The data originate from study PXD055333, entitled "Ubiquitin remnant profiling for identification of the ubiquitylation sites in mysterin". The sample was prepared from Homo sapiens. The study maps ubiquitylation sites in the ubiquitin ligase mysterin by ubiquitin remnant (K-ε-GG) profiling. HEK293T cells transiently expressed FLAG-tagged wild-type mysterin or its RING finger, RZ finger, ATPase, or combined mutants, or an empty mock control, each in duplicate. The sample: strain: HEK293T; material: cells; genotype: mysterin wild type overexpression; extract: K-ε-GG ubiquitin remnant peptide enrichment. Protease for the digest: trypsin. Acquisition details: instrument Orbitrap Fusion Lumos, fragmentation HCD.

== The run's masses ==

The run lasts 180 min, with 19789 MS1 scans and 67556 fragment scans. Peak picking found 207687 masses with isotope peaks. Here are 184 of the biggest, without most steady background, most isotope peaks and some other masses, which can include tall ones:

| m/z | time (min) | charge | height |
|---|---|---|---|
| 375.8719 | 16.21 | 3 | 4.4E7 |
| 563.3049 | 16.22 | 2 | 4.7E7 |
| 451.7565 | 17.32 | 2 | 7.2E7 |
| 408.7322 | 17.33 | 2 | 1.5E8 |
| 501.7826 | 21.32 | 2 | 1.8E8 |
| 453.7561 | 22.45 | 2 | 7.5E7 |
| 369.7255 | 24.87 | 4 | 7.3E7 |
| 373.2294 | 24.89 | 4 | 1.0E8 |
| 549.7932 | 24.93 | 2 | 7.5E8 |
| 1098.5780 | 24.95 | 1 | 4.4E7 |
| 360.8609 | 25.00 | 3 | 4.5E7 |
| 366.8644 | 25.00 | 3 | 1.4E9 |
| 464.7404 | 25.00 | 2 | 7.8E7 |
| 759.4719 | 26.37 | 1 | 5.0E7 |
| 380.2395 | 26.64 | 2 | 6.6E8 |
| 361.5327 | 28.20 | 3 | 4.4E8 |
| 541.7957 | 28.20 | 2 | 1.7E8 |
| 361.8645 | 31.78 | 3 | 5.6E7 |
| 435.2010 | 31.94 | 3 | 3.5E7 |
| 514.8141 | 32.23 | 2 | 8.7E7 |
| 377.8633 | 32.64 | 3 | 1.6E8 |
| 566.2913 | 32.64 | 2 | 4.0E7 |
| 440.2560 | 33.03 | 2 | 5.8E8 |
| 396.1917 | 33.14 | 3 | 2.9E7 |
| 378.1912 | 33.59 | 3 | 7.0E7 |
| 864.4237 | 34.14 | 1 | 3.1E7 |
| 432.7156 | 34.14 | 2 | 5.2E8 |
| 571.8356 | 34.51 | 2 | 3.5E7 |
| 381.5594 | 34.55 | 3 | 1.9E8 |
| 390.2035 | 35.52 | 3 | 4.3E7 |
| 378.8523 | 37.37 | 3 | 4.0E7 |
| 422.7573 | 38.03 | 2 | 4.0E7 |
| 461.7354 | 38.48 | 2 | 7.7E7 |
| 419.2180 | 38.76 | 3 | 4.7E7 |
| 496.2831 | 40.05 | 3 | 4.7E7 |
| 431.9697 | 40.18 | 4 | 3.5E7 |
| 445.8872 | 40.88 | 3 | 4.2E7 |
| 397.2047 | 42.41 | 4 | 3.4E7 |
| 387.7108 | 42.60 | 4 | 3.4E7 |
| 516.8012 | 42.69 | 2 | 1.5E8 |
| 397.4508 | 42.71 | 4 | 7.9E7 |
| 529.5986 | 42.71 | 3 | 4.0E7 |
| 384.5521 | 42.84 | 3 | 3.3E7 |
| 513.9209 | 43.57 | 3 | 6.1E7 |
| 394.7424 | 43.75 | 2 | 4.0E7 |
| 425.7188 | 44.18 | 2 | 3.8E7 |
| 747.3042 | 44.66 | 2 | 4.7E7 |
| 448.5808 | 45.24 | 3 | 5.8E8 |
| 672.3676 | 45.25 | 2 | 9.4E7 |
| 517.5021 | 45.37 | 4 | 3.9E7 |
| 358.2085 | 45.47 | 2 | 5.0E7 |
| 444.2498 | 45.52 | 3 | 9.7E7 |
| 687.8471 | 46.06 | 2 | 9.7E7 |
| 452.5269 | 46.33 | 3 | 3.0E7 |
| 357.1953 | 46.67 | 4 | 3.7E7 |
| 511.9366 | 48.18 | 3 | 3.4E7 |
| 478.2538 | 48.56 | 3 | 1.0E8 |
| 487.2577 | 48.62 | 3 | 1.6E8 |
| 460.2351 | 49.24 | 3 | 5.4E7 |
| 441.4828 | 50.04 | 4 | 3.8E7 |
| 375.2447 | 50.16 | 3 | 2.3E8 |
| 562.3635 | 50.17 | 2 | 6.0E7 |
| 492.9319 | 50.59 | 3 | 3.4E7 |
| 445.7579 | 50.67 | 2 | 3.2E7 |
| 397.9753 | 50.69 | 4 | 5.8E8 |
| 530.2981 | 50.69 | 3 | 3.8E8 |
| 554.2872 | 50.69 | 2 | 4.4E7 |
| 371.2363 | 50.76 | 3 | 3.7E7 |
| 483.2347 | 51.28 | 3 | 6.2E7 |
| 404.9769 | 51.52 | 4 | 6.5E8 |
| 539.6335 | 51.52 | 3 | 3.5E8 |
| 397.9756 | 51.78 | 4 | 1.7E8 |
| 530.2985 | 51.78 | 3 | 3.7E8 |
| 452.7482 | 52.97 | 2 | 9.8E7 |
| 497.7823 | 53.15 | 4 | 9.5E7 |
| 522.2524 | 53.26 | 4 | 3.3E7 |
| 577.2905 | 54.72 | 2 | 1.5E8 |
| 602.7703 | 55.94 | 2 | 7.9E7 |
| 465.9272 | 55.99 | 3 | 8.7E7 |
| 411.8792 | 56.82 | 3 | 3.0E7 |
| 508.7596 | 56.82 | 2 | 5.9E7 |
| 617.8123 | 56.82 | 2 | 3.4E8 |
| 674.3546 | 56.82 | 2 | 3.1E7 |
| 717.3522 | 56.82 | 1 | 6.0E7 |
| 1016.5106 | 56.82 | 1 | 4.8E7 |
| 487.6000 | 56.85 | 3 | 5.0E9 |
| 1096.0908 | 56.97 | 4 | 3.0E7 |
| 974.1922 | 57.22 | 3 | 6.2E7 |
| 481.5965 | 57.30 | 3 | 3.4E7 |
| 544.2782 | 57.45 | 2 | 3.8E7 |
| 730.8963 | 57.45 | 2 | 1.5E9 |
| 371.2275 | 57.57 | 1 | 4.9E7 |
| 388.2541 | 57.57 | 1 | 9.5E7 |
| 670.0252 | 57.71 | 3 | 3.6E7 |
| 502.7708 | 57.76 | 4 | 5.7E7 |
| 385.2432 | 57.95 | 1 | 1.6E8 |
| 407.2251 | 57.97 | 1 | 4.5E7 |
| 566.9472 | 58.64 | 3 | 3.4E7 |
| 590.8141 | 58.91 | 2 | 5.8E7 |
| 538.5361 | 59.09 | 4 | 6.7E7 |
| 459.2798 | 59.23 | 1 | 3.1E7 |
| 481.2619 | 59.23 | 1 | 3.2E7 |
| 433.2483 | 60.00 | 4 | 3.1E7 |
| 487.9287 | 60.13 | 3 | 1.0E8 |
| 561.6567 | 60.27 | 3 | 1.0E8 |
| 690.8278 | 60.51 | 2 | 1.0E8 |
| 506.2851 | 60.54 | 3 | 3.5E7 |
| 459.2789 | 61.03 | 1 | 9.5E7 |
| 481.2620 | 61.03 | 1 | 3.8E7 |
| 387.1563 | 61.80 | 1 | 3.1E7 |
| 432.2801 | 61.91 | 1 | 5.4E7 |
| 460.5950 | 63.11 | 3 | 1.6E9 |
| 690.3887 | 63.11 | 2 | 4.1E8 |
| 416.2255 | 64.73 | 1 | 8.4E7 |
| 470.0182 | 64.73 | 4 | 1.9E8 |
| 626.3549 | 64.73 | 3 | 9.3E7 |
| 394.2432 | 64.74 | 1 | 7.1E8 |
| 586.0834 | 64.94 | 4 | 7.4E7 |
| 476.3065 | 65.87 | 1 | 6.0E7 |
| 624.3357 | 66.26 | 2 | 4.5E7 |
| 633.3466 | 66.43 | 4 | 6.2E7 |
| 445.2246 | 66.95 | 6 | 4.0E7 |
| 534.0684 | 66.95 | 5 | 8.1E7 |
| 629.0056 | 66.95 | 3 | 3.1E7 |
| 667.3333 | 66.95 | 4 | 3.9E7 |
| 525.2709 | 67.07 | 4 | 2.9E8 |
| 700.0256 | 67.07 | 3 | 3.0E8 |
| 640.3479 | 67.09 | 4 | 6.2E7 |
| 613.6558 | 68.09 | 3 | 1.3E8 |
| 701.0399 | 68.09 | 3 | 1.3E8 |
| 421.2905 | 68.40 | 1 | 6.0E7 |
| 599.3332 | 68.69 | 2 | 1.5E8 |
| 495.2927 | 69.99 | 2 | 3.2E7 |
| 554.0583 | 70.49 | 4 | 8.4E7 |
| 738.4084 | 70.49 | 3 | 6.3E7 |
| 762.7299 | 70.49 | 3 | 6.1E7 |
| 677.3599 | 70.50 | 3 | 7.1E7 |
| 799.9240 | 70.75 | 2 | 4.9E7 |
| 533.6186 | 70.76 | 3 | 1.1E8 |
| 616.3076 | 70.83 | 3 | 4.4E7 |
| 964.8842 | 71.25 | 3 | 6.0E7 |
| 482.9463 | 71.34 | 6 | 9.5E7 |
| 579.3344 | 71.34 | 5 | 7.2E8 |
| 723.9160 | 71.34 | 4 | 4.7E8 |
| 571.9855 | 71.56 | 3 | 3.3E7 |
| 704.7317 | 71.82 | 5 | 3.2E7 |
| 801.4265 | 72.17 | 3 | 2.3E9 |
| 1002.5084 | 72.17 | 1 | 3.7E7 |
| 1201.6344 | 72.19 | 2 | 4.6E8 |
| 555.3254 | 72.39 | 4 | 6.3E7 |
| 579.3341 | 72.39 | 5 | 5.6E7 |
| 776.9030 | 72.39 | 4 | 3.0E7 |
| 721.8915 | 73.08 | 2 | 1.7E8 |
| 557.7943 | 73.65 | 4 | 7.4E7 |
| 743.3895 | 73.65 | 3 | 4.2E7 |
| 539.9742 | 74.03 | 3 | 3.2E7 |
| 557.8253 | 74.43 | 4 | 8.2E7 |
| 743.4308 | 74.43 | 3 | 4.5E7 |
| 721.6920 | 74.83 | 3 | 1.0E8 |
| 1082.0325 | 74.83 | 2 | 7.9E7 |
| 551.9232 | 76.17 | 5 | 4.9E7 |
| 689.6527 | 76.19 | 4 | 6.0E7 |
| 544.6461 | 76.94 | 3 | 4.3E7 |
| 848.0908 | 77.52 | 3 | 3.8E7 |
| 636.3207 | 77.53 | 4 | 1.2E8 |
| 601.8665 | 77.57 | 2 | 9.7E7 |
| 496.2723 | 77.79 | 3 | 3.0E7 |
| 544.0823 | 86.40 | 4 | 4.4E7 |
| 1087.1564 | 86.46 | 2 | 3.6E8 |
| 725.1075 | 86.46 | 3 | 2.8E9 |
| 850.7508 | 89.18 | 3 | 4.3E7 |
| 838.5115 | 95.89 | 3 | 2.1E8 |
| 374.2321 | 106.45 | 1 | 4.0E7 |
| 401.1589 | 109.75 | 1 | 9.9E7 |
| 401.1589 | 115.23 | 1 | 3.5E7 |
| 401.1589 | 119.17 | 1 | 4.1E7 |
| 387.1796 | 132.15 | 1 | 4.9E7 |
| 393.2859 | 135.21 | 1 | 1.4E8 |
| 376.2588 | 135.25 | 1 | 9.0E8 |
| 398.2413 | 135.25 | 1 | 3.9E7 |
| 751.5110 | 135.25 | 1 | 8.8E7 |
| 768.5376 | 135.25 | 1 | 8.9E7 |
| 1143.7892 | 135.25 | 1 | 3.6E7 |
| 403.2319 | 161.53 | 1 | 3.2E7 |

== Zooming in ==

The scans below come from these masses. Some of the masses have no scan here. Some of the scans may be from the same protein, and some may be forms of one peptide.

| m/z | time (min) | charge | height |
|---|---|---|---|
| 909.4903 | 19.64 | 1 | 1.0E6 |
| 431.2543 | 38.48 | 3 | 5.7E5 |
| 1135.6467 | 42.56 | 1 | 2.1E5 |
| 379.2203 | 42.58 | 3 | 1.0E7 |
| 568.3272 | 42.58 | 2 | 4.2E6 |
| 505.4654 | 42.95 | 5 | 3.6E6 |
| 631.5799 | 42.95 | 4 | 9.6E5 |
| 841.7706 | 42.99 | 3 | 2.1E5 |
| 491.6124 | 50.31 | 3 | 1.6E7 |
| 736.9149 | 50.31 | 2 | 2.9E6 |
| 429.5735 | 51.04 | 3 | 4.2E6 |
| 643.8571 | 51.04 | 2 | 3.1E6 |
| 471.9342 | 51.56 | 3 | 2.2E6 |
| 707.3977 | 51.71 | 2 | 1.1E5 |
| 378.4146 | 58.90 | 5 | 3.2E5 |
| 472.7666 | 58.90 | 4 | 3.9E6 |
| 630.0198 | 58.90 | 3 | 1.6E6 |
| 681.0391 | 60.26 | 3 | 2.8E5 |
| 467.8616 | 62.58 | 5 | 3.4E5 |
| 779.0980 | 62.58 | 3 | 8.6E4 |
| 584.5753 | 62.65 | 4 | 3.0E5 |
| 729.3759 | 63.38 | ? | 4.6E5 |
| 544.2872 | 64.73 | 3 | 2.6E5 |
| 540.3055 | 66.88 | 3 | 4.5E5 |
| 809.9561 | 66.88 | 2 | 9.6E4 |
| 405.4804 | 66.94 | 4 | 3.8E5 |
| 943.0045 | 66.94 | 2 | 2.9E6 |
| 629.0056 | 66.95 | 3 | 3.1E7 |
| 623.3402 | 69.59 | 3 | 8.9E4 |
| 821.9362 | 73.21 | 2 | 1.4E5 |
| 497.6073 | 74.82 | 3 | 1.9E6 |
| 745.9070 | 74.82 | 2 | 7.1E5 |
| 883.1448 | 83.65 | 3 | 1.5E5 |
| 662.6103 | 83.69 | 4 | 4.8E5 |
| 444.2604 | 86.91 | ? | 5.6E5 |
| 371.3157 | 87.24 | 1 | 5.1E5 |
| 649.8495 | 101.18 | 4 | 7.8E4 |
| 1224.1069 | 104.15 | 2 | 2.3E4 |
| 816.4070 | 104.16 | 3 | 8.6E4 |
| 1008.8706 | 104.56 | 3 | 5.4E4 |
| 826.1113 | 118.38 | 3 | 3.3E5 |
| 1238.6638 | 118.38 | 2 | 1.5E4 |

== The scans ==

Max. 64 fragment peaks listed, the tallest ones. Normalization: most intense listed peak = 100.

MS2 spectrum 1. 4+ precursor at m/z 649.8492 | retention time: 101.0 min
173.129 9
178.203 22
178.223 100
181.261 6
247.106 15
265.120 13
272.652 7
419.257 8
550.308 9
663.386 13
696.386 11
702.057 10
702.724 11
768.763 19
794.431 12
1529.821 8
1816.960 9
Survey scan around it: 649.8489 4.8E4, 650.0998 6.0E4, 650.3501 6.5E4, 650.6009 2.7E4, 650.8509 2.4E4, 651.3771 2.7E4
Candidate sequences:
1) EYSLEEVKELLNK[GG]LMLMSGKK (confidence 45%)
2) EYSLEEVK[GG]ELLNKLMLMSGKK (confidence 40%)
From: E3 ubiquitin-protein ligase RNF213 (RNF213, Q63HN8)
Fragment ions, taking the likeliest candidate: y4 (419.257), y5 (550.308), y6 (663.386), y7 (794.431), y17^3+ (702.057), y19^3+ (768.763), a2 (265.120)

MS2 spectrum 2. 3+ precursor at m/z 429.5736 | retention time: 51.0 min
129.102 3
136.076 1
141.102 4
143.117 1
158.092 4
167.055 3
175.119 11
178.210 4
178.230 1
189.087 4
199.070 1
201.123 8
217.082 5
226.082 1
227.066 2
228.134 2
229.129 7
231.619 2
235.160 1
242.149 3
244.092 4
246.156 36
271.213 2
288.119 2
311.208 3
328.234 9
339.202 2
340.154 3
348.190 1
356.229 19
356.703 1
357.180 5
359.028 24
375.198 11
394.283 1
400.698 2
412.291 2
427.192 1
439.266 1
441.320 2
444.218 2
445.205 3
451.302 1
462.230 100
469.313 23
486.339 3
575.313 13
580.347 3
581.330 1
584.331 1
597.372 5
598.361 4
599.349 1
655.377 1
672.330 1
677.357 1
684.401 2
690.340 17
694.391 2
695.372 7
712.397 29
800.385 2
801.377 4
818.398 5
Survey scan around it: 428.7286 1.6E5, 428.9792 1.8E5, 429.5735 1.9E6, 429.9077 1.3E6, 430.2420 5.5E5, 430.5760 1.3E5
Candidate sequences:
1) K[GG]LLQDISEAR (confidence 99%)
From: E3 ubiquitin-protein ligase RNF213 (RNF213, Q63HN8)
Fragment ions: y1 (175.119), y2 (246.156), y3 (375.198), y4 (462.230), y4^2+ (231.619), y5 (575.313), y6 (690.340), y7 (818.398), b2 (356.229), b3 (469.313), b3^2+ (235.160), b4 (597.372), b5 (712.397), b5^2+ (356.703), y1-17 (158.092), y2-17 (229.129), y4-18 (444.218), y4-17 (445.205), y6-18 (672.330), y7-18 (800.385), y7-17 (801.377), y7-18^2+ (400.698), b2-17 (339.202), b3-18 (451.302), b4-17 (580.347), b5-18 (694.391), b5-17 (695.372), b5-17^2+ (348.190), a2 (328.234), a3 (441.320), a5 (684.401), internal-SE-28 (189.087), internal-SE-18 (199.070), internal-IS (201.123), internal-SE (217.082), internal-LQ (242.149), internal-QD (244.092), internal-SEA (288.119)

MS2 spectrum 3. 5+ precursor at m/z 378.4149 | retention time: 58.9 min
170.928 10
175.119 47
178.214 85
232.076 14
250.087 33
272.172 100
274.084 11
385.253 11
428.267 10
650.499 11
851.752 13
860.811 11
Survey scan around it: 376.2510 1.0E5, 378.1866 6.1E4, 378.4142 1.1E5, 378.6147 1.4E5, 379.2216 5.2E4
Candidate sequences:
1) KLWKALDK[GG]DQYLPR (confidence 40%)
2) KLWK[GG]ALDKDQYLPR (confidence 35%)
3) K[GG]LWKALDKDQYLPR (confidence 10%)
From: E3 ubiquitin-protein ligase RNF213 (RNF213, Q63HN8)
Fragment ions, taking the likeliest candidate: y1 (175.119), y2 (272.172), y3 (385.253), b3 (428.267)

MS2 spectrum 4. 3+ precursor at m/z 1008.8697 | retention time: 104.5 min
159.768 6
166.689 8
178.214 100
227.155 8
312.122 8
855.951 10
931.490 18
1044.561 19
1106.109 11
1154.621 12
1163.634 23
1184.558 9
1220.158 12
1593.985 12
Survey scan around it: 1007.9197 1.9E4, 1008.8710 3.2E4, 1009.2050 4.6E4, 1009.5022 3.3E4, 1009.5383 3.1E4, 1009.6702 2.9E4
Candidate sequences: no confident match

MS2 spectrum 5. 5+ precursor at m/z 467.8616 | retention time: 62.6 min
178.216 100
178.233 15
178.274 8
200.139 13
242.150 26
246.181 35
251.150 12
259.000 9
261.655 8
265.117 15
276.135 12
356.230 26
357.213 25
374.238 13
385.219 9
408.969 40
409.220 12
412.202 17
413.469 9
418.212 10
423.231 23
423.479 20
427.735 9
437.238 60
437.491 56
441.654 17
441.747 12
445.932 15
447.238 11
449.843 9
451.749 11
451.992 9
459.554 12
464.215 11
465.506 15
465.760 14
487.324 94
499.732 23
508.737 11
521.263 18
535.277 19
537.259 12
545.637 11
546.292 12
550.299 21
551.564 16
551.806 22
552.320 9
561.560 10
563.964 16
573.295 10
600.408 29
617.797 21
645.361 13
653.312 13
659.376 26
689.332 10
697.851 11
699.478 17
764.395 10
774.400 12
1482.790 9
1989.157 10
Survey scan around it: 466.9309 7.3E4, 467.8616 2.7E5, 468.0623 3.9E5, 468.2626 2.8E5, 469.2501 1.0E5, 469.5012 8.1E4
Candidate sequences:
1) EYHHLHQAVHAAK[GG]VILQVK (confidence 90%)
From: E3 ubiquitin-protein ligase RNF213 (RNF213, Q63HN8)
Fragment ions: y2 (246.181), y3 (374.238), y4 (487.324), y5 (600.408), y6 (699.478), b8^2+ (508.737), y3-18 (356.230), y3-17 (357.213), b7-18^2+ (464.215), b8-18^2+ (499.732), b10-18^2+ (617.797), b11-18^2+ (653.312), b12-17^2+ (689.332), a2 (265.117), internal-AAK[GG] (385.219)

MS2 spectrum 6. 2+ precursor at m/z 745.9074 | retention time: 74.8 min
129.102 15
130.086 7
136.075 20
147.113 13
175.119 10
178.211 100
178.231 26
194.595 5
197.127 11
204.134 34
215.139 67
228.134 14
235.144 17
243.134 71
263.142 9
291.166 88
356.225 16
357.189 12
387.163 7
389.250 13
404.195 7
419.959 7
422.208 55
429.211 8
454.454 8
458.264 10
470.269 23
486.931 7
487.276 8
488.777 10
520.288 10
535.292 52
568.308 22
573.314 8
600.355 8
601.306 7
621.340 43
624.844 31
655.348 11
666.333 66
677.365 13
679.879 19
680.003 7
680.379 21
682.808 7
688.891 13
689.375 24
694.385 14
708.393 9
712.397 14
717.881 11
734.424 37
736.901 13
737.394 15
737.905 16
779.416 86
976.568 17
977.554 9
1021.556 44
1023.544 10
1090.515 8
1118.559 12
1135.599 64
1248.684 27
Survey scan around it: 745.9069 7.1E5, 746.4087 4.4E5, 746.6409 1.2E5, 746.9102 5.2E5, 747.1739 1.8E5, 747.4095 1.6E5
Candidate sequences:
1) ELLNK[GG]LMLMSGK (confidence 99%)
From: E3 ubiquitin-protein ligase RNF213 (RNF213, Q63HN8)
Fragment ions: y1 (147.113), y2 (204.134), y3 (291.166), y4 (422.208), y5 (535.292), y6 (666.333), y7 (779.416), y8 (1021.556), y9 (1135.599), y9^2+ (568.308), y10 (1248.684), y10^2+ (624.844), b2 (243.134), b5 (712.397), y1-18 (129.102), y1-17 (130.086), y4-18 (404.195), y9-17 (1118.559), b5-18 (694.385), a2 (215.139), prec-18^2+ (736.901), prec-17^2+ (737.394), internal-LN (228.134), internal-NK[GG] (357.189), internal-K[GG]LML (600.355)

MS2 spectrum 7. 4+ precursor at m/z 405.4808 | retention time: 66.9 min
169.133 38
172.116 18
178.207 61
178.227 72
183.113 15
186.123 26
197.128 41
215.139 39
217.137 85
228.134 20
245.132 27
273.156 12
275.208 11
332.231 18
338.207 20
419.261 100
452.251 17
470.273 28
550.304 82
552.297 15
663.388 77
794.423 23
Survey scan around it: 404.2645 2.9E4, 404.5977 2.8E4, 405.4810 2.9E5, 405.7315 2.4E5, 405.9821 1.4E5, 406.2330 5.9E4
Against scan 6, this peptide measures about 128.09 Da heavier. Shifted by that mass: scan 6's y1 to 275.208 (y2 here), y2 to 332.231 (y3 here), y3 to 419.261 (y4 here), y4 to 550.304 (y5 here), y5 to 663.388 (y6 here).
Candidate sequences:
1) ELLNK[GG]LMLMSGKK (confidence 99%)
From: E3 ubiquitin-protein ligase RNF213 (RNF213, Q63HN8)
Fragment ions: y2 (275.208), y3 (332.231), y4 (419.261), y5 (550.304), y6 (663.388), y7 (794.423), b3-18 (338.207), b4-18 (452.251), a2 (215.139), internal-GK (186.123), internal-LM-28 (217.137), internal-LN (228.134), internal-LM (245.132), internal-SGK (273.156), internal-LNK[GG] (470.273)

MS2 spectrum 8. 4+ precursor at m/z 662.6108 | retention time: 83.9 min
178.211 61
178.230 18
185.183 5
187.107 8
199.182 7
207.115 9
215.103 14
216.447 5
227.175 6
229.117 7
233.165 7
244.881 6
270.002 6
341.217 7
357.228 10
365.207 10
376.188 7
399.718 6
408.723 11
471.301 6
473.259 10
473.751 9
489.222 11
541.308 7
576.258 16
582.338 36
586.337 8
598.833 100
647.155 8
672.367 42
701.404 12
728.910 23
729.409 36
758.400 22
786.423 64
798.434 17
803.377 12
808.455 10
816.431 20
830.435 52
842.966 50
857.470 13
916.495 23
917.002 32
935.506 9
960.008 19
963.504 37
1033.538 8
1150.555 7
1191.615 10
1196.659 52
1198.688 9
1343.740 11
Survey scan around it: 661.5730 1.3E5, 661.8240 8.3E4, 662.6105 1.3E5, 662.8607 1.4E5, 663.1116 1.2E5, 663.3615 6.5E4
Candidate sequences:
1) TRVPQFSFLDIFPK[GG]VTC[Carbamidomethyl]RPPK (confidence 99%)
From: E3 ubiquitin-protein ligase RNF213 (RNF213, Q63HN8)
Fragment ions: y3 (341.217), y6 (758.400), y7 (857.470), y9 (1196.659), y9^2+ (598.833), y10 (1343.740), y10^2+ (672.367), y11^2+ (728.910), y12^2+ (786.423), y13^2+ (842.966), y14^2+ (916.495), y15^2+ (960.008), y16^2+ (1033.538), b3 (357.228), b5 (582.338), b6 (729.409), b6^2+ (365.207), b7 (816.431), b7^2+ (408.723), b8 (963.504), b10 (1191.615), y8-18^2+ (541.308), b7-18 (798.434), b7-18^2+ (399.718), b8-18^2+ (473.259), b8-17^2+ (473.751), a8 (935.506), internal-LD (229.117), internal-FLD (376.188), internal-FPK[GG]V (586.337), y14^2+ 13C (917.002)

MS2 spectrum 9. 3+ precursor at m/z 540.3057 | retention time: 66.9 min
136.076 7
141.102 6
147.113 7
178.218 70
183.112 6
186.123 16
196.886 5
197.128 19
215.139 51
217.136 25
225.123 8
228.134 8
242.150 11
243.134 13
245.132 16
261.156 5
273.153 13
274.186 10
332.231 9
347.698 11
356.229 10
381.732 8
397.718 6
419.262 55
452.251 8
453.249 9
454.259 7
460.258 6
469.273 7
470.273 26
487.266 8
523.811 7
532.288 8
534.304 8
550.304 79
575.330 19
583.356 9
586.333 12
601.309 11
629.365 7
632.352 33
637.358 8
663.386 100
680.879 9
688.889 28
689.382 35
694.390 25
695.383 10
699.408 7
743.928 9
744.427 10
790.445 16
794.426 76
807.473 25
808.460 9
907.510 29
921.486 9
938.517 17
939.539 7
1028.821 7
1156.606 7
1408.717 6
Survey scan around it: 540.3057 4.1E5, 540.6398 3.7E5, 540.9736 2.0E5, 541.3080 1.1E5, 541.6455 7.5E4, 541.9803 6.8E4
Same neutral mass as scan 7, at another charge and at about the same time. Shared peaks include scan 7's y3, y4, y5, y6 and y7.
Candidate sequences:
1) ELLNK[GG]LMLMSGKK (confidence 99%)
From: E3 ubiquitin-protein ligase RNF213 (RNF213, Q63HN8)
Fragment ions: y1 (147.113), y3 (332.231), y4 (419.262), y5 (550.304), y6 (663.386), y7 (794.426), y7^2+ (397.718), y8 (907.510), y8^2+ (454.259), y9^2+ (575.330), y10^2+ (632.352), y11^2+ (688.889), b2 (243.134), y5-18 (532.288), b2-18 (225.123), b4-18 (452.251), b5-18 (694.390), b5-18^2+ (347.698), b6-18 (807.473), b6-17 (808.460), b7-18 (938.517), a2 (215.139), prec-18^3+ (534.304), internal-GK (186.123), internal-LM-28 (217.136), internal-LN (228.134), internal-LM (245.132), internal-SGK (273.153), internal-K[GG]L (356.229), internal-LNK[GG] (470.273), internal-LLNK[GG] (583.356), internal-NK[GG]LM (601.309)

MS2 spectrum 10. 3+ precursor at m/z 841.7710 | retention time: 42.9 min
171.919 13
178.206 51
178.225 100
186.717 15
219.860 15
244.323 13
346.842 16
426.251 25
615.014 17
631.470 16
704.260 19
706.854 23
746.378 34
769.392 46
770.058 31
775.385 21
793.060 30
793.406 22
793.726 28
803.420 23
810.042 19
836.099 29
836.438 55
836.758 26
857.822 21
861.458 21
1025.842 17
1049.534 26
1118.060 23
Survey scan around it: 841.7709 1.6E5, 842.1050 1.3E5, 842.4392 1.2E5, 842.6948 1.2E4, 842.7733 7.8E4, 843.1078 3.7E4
Candidate sequences:
1) DRVEQIK[GG]EYHHLHQAVHAAK (confidence 90%)
From: E3 ubiquitin-protein ligase RNF213 (RNF213, Q63HN8)
Fragment ions: y4 (426.251), y8 (861.458), b10^2+ (706.854), b11^2+ (775.385), b16^2+ (1049.534), b17^2+ (1118.060), prec-17^3+ (836.099), prec-17^3+ 13C (836.438)

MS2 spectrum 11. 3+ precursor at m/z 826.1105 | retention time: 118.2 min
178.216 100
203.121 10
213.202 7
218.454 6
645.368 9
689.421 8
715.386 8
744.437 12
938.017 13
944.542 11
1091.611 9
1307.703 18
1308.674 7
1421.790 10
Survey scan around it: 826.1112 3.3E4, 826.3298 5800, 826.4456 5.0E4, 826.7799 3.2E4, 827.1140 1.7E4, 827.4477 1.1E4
Candidate sequences:
1) VMEELPLMLLSEFSLVDK[GG]LR (confidence 90%)
From: E3 ubiquitin-protein ligase RNF213 (RNF213, Q63HN8)
Fragment ions: y4 (645.368), y5 (744.437), y7 (944.542), y8 (1091.611), y10 (1307.703), y15^2+ (938.017), a2 (203.121)

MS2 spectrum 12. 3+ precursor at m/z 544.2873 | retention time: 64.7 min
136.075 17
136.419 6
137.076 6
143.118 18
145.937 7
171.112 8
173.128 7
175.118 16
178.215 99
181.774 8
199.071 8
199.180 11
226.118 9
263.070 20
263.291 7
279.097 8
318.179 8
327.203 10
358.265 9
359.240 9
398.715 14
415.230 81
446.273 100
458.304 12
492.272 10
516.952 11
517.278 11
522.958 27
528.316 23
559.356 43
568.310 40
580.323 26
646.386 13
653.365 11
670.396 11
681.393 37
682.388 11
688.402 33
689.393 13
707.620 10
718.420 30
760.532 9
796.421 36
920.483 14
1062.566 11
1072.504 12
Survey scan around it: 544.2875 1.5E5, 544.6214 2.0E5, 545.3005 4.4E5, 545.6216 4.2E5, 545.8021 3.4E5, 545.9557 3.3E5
Candidate sequences:
1) PK[GG]EVIDM[Oxidation]ELSALR (confidence 99%)
From: E3 ubiquitin-protein ligase RNF213 (RNF213, Q63HN8)
Fragment ions: y1 (175.118), y3 (359.240), y4 (446.273), y5 (559.356), y6 (688.402), b4 (568.310), b5 (681.393), b6 (796.421), b6^2+ (398.715), b8 (1072.504), y6-18 (670.396), b3-18^2+ (226.118), prec-64^3+ (522.958)

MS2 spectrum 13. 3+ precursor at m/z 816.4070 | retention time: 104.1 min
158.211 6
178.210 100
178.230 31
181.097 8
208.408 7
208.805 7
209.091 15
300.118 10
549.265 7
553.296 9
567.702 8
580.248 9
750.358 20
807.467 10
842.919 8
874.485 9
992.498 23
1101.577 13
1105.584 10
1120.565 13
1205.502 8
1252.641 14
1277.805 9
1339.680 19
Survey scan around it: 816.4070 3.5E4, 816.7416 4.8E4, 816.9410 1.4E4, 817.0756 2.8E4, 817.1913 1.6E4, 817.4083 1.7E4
Candidate sequences:
1) [Gln->pyro-Glu]-QPPSDAALTMLSFIK[GG]SNC[Carbamidomethyl]TLR (confidence 90%)
From: E3 ubiquitin-protein ligase RNF213 (RNF213, Q63HN8)
Fragment ions: y6 (750.358), y7 (992.498), y8 (1105.584), y8^2+ (553.296), y9 (1252.641), y10 (1339.680), y13^2+ (842.919), b2 (209.091), a2 (181.097), internal-PSD (300.118)

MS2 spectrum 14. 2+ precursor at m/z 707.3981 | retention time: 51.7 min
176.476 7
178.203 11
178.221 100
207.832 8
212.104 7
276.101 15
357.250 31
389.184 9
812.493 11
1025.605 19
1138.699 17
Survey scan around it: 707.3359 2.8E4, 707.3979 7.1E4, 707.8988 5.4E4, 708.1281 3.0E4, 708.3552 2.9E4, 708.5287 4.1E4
Candidate sequences:
1) M[Oxidation]QLNVK[GG]NVPLK (confidence 90%)
From: E3 ubiquitin-protein ligase RNF213 (RNF213, Q63HN8)
Fragment ions: y3 (357.250), y6 (812.493), y8 (1025.605), y9 (1138.699), b2 (276.101), b3 (389.184), b2-64 (212.104)

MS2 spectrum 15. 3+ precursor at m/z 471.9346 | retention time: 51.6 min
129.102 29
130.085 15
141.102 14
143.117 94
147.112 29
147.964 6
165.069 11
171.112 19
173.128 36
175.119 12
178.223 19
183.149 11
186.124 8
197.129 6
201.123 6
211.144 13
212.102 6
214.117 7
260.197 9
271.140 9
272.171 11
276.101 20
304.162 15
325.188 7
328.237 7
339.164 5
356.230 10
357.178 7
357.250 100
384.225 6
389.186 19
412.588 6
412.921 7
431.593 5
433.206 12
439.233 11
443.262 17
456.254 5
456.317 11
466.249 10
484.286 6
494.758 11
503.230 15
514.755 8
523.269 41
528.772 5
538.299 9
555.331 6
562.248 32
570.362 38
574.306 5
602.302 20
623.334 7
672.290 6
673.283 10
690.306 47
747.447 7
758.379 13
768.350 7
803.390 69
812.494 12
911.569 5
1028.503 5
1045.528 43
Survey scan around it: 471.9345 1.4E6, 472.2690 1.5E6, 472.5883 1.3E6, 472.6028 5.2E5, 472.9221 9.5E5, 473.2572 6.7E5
The same neutral mass as scan 14, in a different charge state and at about the same time. The peaks in common include scan 14's b2, b3, y3 and y6.
Candidate sequences:
1) M[Oxidation]QLNVK[GG]NVPLK (confidence 99%)
From: E3 ubiquitin-protein ligase RNF213 (RNF213, Q63HN8)
Fragment ions: y1 (147.112), y2 (260.197), y3 (357.250), y4 (456.317), y5 (570.362), y6 (812.494), y7 (911.569), b2 (276.101), b3 (389.186), b4 (503.230), b5 (602.302), y1-18 (129.102), y1-17 (130.085), b2-64 (212.102), b3-64 (325.188), b4-64 (439.233), b5-64 (538.299), a5 (574.306), internal-NVK[GG] (456.254)

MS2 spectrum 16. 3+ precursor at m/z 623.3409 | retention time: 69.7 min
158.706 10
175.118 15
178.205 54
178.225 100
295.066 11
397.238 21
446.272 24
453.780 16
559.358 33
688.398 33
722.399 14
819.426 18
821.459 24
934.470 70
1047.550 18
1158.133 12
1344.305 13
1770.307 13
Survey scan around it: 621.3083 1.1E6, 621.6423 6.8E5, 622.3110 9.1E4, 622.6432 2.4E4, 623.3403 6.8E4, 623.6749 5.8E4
Relative to scan 12, this peptide measures about 237.16 Da heavier. The peaks in common include scan 12's y1, y4, y5 and y6.
Candidate sequences:
1) RPPK[GG]EVIDMELSALR (confidence 99%)
From: E3 ubiquitin-protein ligase RNF213 (RNF213, Q63HN8)
Fragment ions: y1 (175.118), y4 (446.272), y5 (559.358), y6 (688.398), y7 (819.426), y8 (934.470), y9 (1047.550), b5 (722.399), b6 (821.459)

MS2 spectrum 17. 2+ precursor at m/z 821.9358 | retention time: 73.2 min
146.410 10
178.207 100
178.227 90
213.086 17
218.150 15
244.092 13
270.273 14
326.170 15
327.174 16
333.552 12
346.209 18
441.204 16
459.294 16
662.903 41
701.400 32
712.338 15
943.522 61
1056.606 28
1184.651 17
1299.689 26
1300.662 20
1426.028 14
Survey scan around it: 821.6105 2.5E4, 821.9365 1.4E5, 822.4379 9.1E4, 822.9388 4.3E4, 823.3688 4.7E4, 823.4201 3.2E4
Candidate sequences:
1) ETLDQINQELIQAK (confidence 99%)
From: E3 ubiquitin-protein ligase RNF213 (RNF213, Q63HN8)
Fragment ions: y2 (218.150), y3 (346.209), y4 (459.294), y8 (943.522), y9 (1056.606), y11 (1299.689), b2-18 (213.086), b3-18 (326.170)

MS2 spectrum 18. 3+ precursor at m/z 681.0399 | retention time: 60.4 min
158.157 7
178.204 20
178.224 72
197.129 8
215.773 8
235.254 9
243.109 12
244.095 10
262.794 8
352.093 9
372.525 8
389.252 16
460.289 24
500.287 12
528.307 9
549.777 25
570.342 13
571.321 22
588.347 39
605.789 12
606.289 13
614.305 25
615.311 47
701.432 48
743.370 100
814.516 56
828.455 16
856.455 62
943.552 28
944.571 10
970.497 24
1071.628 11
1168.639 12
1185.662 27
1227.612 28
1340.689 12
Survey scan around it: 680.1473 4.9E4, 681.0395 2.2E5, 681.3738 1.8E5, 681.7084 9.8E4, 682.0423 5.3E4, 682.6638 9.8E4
Candidate sequences:
1) RETLDQINQELIQAK[GG]K (confidence 95%)
From: E3 ubiquitin-protein ligase RNF213 (RNF213, Q63HN8)
Fragment ions: y2 (389.252), y3 (460.289), y4 (588.347), y5 (701.432), y6 (814.516), y7 (943.552), y8 (1071.628), y9 (1185.662), b4 (500.287), b5 (615.311), b6 (743.370), b7 (856.455), b8 (970.497), b9^2+ (549.777), b10^2+ (614.305), b11 (1340.689), y4-17 (571.321), y9-17 (1168.639), b10-17^2+ (605.789), a7 (828.455), internal-NQ (243.109), internal-DQ (244.095), b10-17^2+ 13C (606.289)

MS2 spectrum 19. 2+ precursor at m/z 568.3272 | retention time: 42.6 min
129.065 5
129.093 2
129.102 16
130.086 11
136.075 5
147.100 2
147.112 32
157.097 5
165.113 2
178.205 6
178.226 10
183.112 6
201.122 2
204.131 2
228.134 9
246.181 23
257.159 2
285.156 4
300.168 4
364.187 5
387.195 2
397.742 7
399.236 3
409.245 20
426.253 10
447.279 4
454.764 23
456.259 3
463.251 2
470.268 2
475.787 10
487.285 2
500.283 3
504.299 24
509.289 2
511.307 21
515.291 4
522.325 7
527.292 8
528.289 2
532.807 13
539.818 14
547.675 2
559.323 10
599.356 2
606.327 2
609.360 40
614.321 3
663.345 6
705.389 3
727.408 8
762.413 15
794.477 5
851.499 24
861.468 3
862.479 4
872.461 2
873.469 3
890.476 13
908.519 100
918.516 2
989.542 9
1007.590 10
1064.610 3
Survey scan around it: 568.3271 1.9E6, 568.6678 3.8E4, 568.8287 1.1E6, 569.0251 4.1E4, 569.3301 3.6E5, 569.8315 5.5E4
Candidate sequences:
1) AGVGK[GG]SLYVK (confidence 99%)
From: E3 ubiquitin-protein ligase RNF213 (RNF213, Q63HN8)
Fragment ions: y1 (147.112), y2 (246.181), y3 (409.245), y4 (522.325), y5 (609.360), y6 (851.499), y6^2+ (426.253), y7 (908.519), y7^2+ (454.764), y8 (1007.590), y8^2+ (504.299), y9 (1064.610), y9^2+ (532.807), b2 (129.065), b3 (228.134), b4 (285.156), b5 (527.292), b6 (614.321), b7 (727.408), b8 (890.476), b9 (989.542), y1-18 (129.102), y1-17 (130.086), b5-18 (509.289), b8-18 (872.461), a4 (257.159), a8 (862.479), prec-18^2+ (559.323), internal-GV (157.097), internal-SL-18 (183.112), internal-SL (201.122), internal-GK[GG] (300.168), internal-SLY (364.187), internal-VGK[GG] (399.236), internal-GVGK[GG] (456.259), internal-SLYV (463.251), internal-GK[GG]SL (500.283), internal-K[GG]SLY (606.327), Imm-Y (136.075)

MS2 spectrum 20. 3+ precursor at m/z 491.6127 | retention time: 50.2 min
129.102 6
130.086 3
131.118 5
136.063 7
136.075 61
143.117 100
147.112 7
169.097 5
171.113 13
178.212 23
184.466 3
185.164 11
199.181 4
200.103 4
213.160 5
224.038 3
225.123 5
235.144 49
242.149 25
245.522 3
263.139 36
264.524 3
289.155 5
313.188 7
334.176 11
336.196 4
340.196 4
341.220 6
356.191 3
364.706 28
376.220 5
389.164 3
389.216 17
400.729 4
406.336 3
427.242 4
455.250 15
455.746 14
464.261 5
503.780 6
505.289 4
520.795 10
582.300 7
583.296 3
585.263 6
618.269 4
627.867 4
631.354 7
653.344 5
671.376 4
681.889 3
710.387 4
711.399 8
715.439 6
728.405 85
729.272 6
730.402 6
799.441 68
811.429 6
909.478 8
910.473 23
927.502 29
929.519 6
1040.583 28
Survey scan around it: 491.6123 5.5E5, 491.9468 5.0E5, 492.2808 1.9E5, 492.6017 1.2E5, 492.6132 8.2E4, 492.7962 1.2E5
Candidate sequences:
1) GIYVIQAPK[GG]GGQK (confidence 99%)
From: E3 ubiquitin-protein ligase RNF213 (RNF213, Q63HN8)
Fragment ions: y1 (147.112), y4 (389.216), y5 (631.354), y6 (728.405), y6^2+ (364.706), y7 (799.441), y8 (927.502), y9 (1040.583), y9^2+ (520.795), b2 (171.113), b3 (334.176), y1-18 (129.102), y1-17 (130.086), y6-17^2+ (356.191), y8-17 (910.473), y8-17^2+ (455.746), a2 (143.117), internal-AP (169.097), internal-VI-28 (185.164), internal-QA (200.103), internal-VI (213.160), internal-YV-28 (235.144), internal-IQ (242.149), internal-YV (263.139), internal-IQA (313.188), internal-PK[GG] (340.196), internal-VIQ (341.220), internal-IYV (376.220), internal-PK[GG]GGQ (582.300), Imm-Y (136.075)

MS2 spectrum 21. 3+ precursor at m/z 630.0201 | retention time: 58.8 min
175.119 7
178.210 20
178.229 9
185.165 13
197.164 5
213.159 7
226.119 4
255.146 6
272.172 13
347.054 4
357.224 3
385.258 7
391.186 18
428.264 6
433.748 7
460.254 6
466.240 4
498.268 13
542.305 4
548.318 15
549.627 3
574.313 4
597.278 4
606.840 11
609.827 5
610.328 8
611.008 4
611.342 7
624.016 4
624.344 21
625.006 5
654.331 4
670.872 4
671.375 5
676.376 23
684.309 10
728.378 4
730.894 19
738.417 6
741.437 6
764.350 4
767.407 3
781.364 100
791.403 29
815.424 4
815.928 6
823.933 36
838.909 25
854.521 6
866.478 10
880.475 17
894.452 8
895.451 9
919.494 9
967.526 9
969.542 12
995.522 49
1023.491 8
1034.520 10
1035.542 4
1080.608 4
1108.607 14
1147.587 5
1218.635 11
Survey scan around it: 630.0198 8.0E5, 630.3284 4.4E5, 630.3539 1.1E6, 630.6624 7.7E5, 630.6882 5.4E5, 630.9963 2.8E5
Candidate sequences:
1) KLWK[GG]ALDKDQYLPR (confidence 99%)
From: E3 ubiquitin-protein ligase RNF213 (RNF213, Q63HN8)
Fragment ions: y1 (175.119), y2 (272.172), y3 (385.258), y4 (548.318), y5 (676.376), y6 (791.403), y7 (919.494), y7^2+ (460.254), y8 (1034.520), y9^2+ (574.313), y10 (1218.635), y10^2+ (609.827), y11^2+ (730.894), y12^2+ (823.933), y12^3+ (549.627), y13^2+ (880.475), b3 (428.264), b5 (741.437), b6 (854.521), b7 (969.542), b9^2+ (606.840), b10^2+ (670.872), y2-17 (255.146), y12-17^2+ (815.424), b8-17 (1080.608), prec-18^3+ (624.016), prec-17^3+ (624.344), internal-LWK[GG] (542.305), b10^2+ 13C (671.375), y12-17^2+ 13C (815.928)

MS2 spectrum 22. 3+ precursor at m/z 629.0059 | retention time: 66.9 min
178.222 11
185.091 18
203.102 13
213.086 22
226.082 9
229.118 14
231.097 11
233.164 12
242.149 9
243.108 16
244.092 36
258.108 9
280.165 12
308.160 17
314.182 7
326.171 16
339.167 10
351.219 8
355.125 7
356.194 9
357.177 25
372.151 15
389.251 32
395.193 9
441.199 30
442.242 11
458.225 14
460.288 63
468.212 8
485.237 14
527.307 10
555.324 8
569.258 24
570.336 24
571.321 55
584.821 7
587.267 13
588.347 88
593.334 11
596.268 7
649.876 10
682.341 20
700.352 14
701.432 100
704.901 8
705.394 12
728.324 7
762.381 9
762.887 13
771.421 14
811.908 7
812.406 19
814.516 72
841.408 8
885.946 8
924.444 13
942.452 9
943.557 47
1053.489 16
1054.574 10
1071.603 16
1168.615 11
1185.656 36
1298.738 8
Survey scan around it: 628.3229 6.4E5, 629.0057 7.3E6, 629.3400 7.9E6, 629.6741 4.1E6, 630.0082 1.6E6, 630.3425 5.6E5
Against scan 18, this peptide measures about 156.10 Da lighter. Shared peaks include scan 18's y2, y3, y4, y5, y6, y7 and y9. Shifted by that mass: scan 18's b6 to 587.267 (b5 here), b7 to 700.352 (b6 here).
Candidate sequences:
1) ETLDQINQELIQAK[GG]K (confidence 99%)
From: E3 ubiquitin-protein ligase RNF213 (RNF213, Q63HN8)
Fragment ions: y2 (389.251), y3 (460.288), y4 (588.347), y5 (701.432), y5^2+ (351.219), y6 (814.516), y7 (943.557), y9 (1185.656), y9^2+ (593.334), y10 (1298.738), y10^2+ (649.876), y12^2+ (771.421), b2 (231.097), b5 (587.267), b6 (700.352), b8 (942.452), y4-18 (570.336), y4-17 (571.321), y8-18^2+ (527.307), y9-17^2+ (584.821), y11-18^2+ (704.901), y11-17^2+ (705.394), b2-18 (213.086), b3-18 (326.171), b4-18 (441.199), b5-18 (569.258), b6-18 (682.341), b8-18 (924.444), b9-18 (1053.489), a2 (203.102), internal-LD (229.118), internal-QI (242.149), internal-NQ (243.108), internal-DQ (244.092), internal-QE (258.108), internal-AK[GG] (314.182), internal-QIN (356.194), internal-LDQ (357.177), internal-NQE (372.151), internal-QAK[GG] (442.242), internal-TLDQ (458.225), internal-INQE (485.237), internal-IQAK[GG] (555.324)

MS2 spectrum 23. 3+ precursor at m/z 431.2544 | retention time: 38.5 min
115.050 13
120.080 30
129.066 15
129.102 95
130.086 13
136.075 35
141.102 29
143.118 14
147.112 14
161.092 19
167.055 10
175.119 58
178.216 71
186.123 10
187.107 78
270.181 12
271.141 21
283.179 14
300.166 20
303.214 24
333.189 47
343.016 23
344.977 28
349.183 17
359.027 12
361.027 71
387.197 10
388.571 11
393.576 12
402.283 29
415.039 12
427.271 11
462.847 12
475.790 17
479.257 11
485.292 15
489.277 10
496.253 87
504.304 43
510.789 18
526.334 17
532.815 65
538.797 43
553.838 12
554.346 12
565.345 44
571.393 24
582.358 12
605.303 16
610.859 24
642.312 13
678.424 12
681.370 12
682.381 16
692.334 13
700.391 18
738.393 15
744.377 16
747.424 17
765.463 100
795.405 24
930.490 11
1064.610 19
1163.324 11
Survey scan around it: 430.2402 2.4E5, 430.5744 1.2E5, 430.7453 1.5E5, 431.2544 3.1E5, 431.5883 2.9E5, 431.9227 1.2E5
Compared with scan 19, this peptide measures about 156.10 Da heavier. The peaks in common include scan 19's b2. Shifted by that mass: scan 19's y1 to 303.214 (y2 here), y2 to 402.283 (y3 here), y3 to 565.345 (y4 here), y4 to 678.424 (y5 here), y5 to 765.463 (y6 here).
Candidate sequences:
1) AGVGK[GG]SLYVKR (confidence 99%)
From: E3 ubiquitin-protein ligase RNF213 (RNF213, Q63HN8)
Fragment ions: y1 (175.119), y2 (303.214), y3 (402.283), y4 (565.345), y4^2+ (283.179), y5 (678.424), y6 (765.463), y7^2+ (504.304), y8 (1064.610), y8^2+ (532.815), y9^3+ (388.571), y10^2+ (610.859), b2 (129.066), internal-GK[GG]S (387.197), Imm-Y (136.075)

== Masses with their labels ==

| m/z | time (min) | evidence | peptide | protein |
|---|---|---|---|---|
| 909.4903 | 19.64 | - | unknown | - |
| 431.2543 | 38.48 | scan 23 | AGVGK[GG]SLYVKR | RNF213 |
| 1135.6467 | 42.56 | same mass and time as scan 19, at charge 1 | AGVGK[GG]SLYVK | RNF213 |
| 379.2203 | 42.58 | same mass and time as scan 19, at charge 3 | AGVGK[GG]SLYVK | RNF213 |
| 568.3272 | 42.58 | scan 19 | AGVGK[GG]SLYVK | RNF213 |
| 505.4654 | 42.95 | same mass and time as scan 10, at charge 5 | DRVEQIK[GG]EYHHLHQAVHAAK | RNF213 |
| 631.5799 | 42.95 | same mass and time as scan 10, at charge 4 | DRVEQIK[GG]EYHHLHQAVHAAK | RNF213 |
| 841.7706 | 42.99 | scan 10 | DRVEQIK[GG]EYHHLHQAVHAAK | RNF213 |
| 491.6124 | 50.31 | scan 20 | GIYVIQAPK[GG]GGQK | RNF213 |
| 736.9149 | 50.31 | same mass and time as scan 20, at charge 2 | GIYVIQAPK[GG]GGQK | RNF213 |
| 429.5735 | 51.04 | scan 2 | K[GG]LLQDISEAR | RNF213 |
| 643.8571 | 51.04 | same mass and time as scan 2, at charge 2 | K[GG]LLQDISEAR | RNF213 |
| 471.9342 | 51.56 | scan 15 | M[Oxidation]QLNVK[GG]NVPLK | RNF213 |
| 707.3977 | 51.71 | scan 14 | M[Oxidation]QLNVK[GG]NVPLK | RNF213 |
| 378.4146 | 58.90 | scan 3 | KLWKALDK[GG]DQYLPR (site uncertain) | RNF213 |
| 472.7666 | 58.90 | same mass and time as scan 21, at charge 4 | KLWK[GG]ALDKDQYLPR | RNF213 |
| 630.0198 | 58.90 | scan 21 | KLWK[GG]ALDKDQYLPR | RNF213 |
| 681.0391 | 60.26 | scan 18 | RETLDQINQELIQAK[GG]K | RNF213 |
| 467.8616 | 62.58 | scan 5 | EYHHLHQAVHAAK[GG]VILQVK | RNF213 |
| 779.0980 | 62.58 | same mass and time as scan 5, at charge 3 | EYHHLHQAVHAAK[GG]VILQVK | RNF213 |
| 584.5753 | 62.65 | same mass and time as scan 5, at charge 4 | EYHHLHQAVHAAK[GG]VILQVK | RNF213 |
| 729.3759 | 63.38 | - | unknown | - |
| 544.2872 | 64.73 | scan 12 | PK[GG]EVIDM[Oxidation]ELSALR | RNF213 |
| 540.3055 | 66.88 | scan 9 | ELLNK[GG]LMLMSGKK | RNF213 |
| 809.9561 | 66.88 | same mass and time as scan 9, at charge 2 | ELLNK[GG]LMLMSGKK | RNF213 |
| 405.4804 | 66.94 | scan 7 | ELLNK[GG]LMLMSGKK | RNF213 |
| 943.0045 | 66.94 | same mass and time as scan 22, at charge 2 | ETLDQINQELIQAK[GG]K | RNF213 |
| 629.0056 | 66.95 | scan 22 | ETLDQINQELIQAK[GG]K | RNF213 |
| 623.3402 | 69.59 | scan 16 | RPPK[GG]EVIDMELSALR | RNF213 |
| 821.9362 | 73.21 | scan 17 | ETLDQINQELIQAK | RNF213 |
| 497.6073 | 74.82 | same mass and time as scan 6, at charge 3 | ELLNK[GG]LMLMSGK | RNF213 |
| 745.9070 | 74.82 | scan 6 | ELLNK[GG]LMLMSGK | RNF213 |
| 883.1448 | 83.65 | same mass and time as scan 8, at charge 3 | TRVPQFSFLDIFPK[GG]VTC[Carbamidomethyl]RPPK | RNF213 |
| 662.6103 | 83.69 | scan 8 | TRVPQFSFLDIFPK[GG]VTC[Carbamidomethyl]RPPK | RNF213 |
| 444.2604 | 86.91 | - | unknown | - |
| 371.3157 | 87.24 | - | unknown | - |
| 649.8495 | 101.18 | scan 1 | EYSLEEVKELLNK[GG]LMLMSGKK (site uncertain) | RNF213 |
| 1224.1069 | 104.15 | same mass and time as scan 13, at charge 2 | [Gln->pyro-Glu]-QPPSDAALTMLSFIK[GG]SNC[Carbamidomethyl]TLR | RNF213 |
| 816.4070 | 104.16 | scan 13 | [Gln->pyro-Glu]-QPPSDAALTMLSFIK[GG]SNC[Carbamidomethyl]TLR | RNF213 |
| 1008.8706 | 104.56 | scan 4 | unknown | - |
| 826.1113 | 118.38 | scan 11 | VMEELPLMLLSEFSLVDK[GG]LR | RNF213 |
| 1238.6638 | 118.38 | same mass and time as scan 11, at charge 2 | VMEELPLMLLSEFSLVDK[GG]LR | RNF213 |

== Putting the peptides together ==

- Scans 1, 2, 3, 5, 6, 7, 8, 9, 10, 11, 12, 13, 14, 15, 16, 17, 18, 19, 20, 21, 22 and 23: 19 peptides of E3 ubiquitin-protein ligase RNF213 (RNF213, Q63HN8). These scans cover residues 1338-1363, 1390-1414, 1494-1507, 1544-1556, 1579-1599, 1719-1739, 1760-1779, 1994-2004, 2011-2021 and 2116-2147 of its 5207 residues.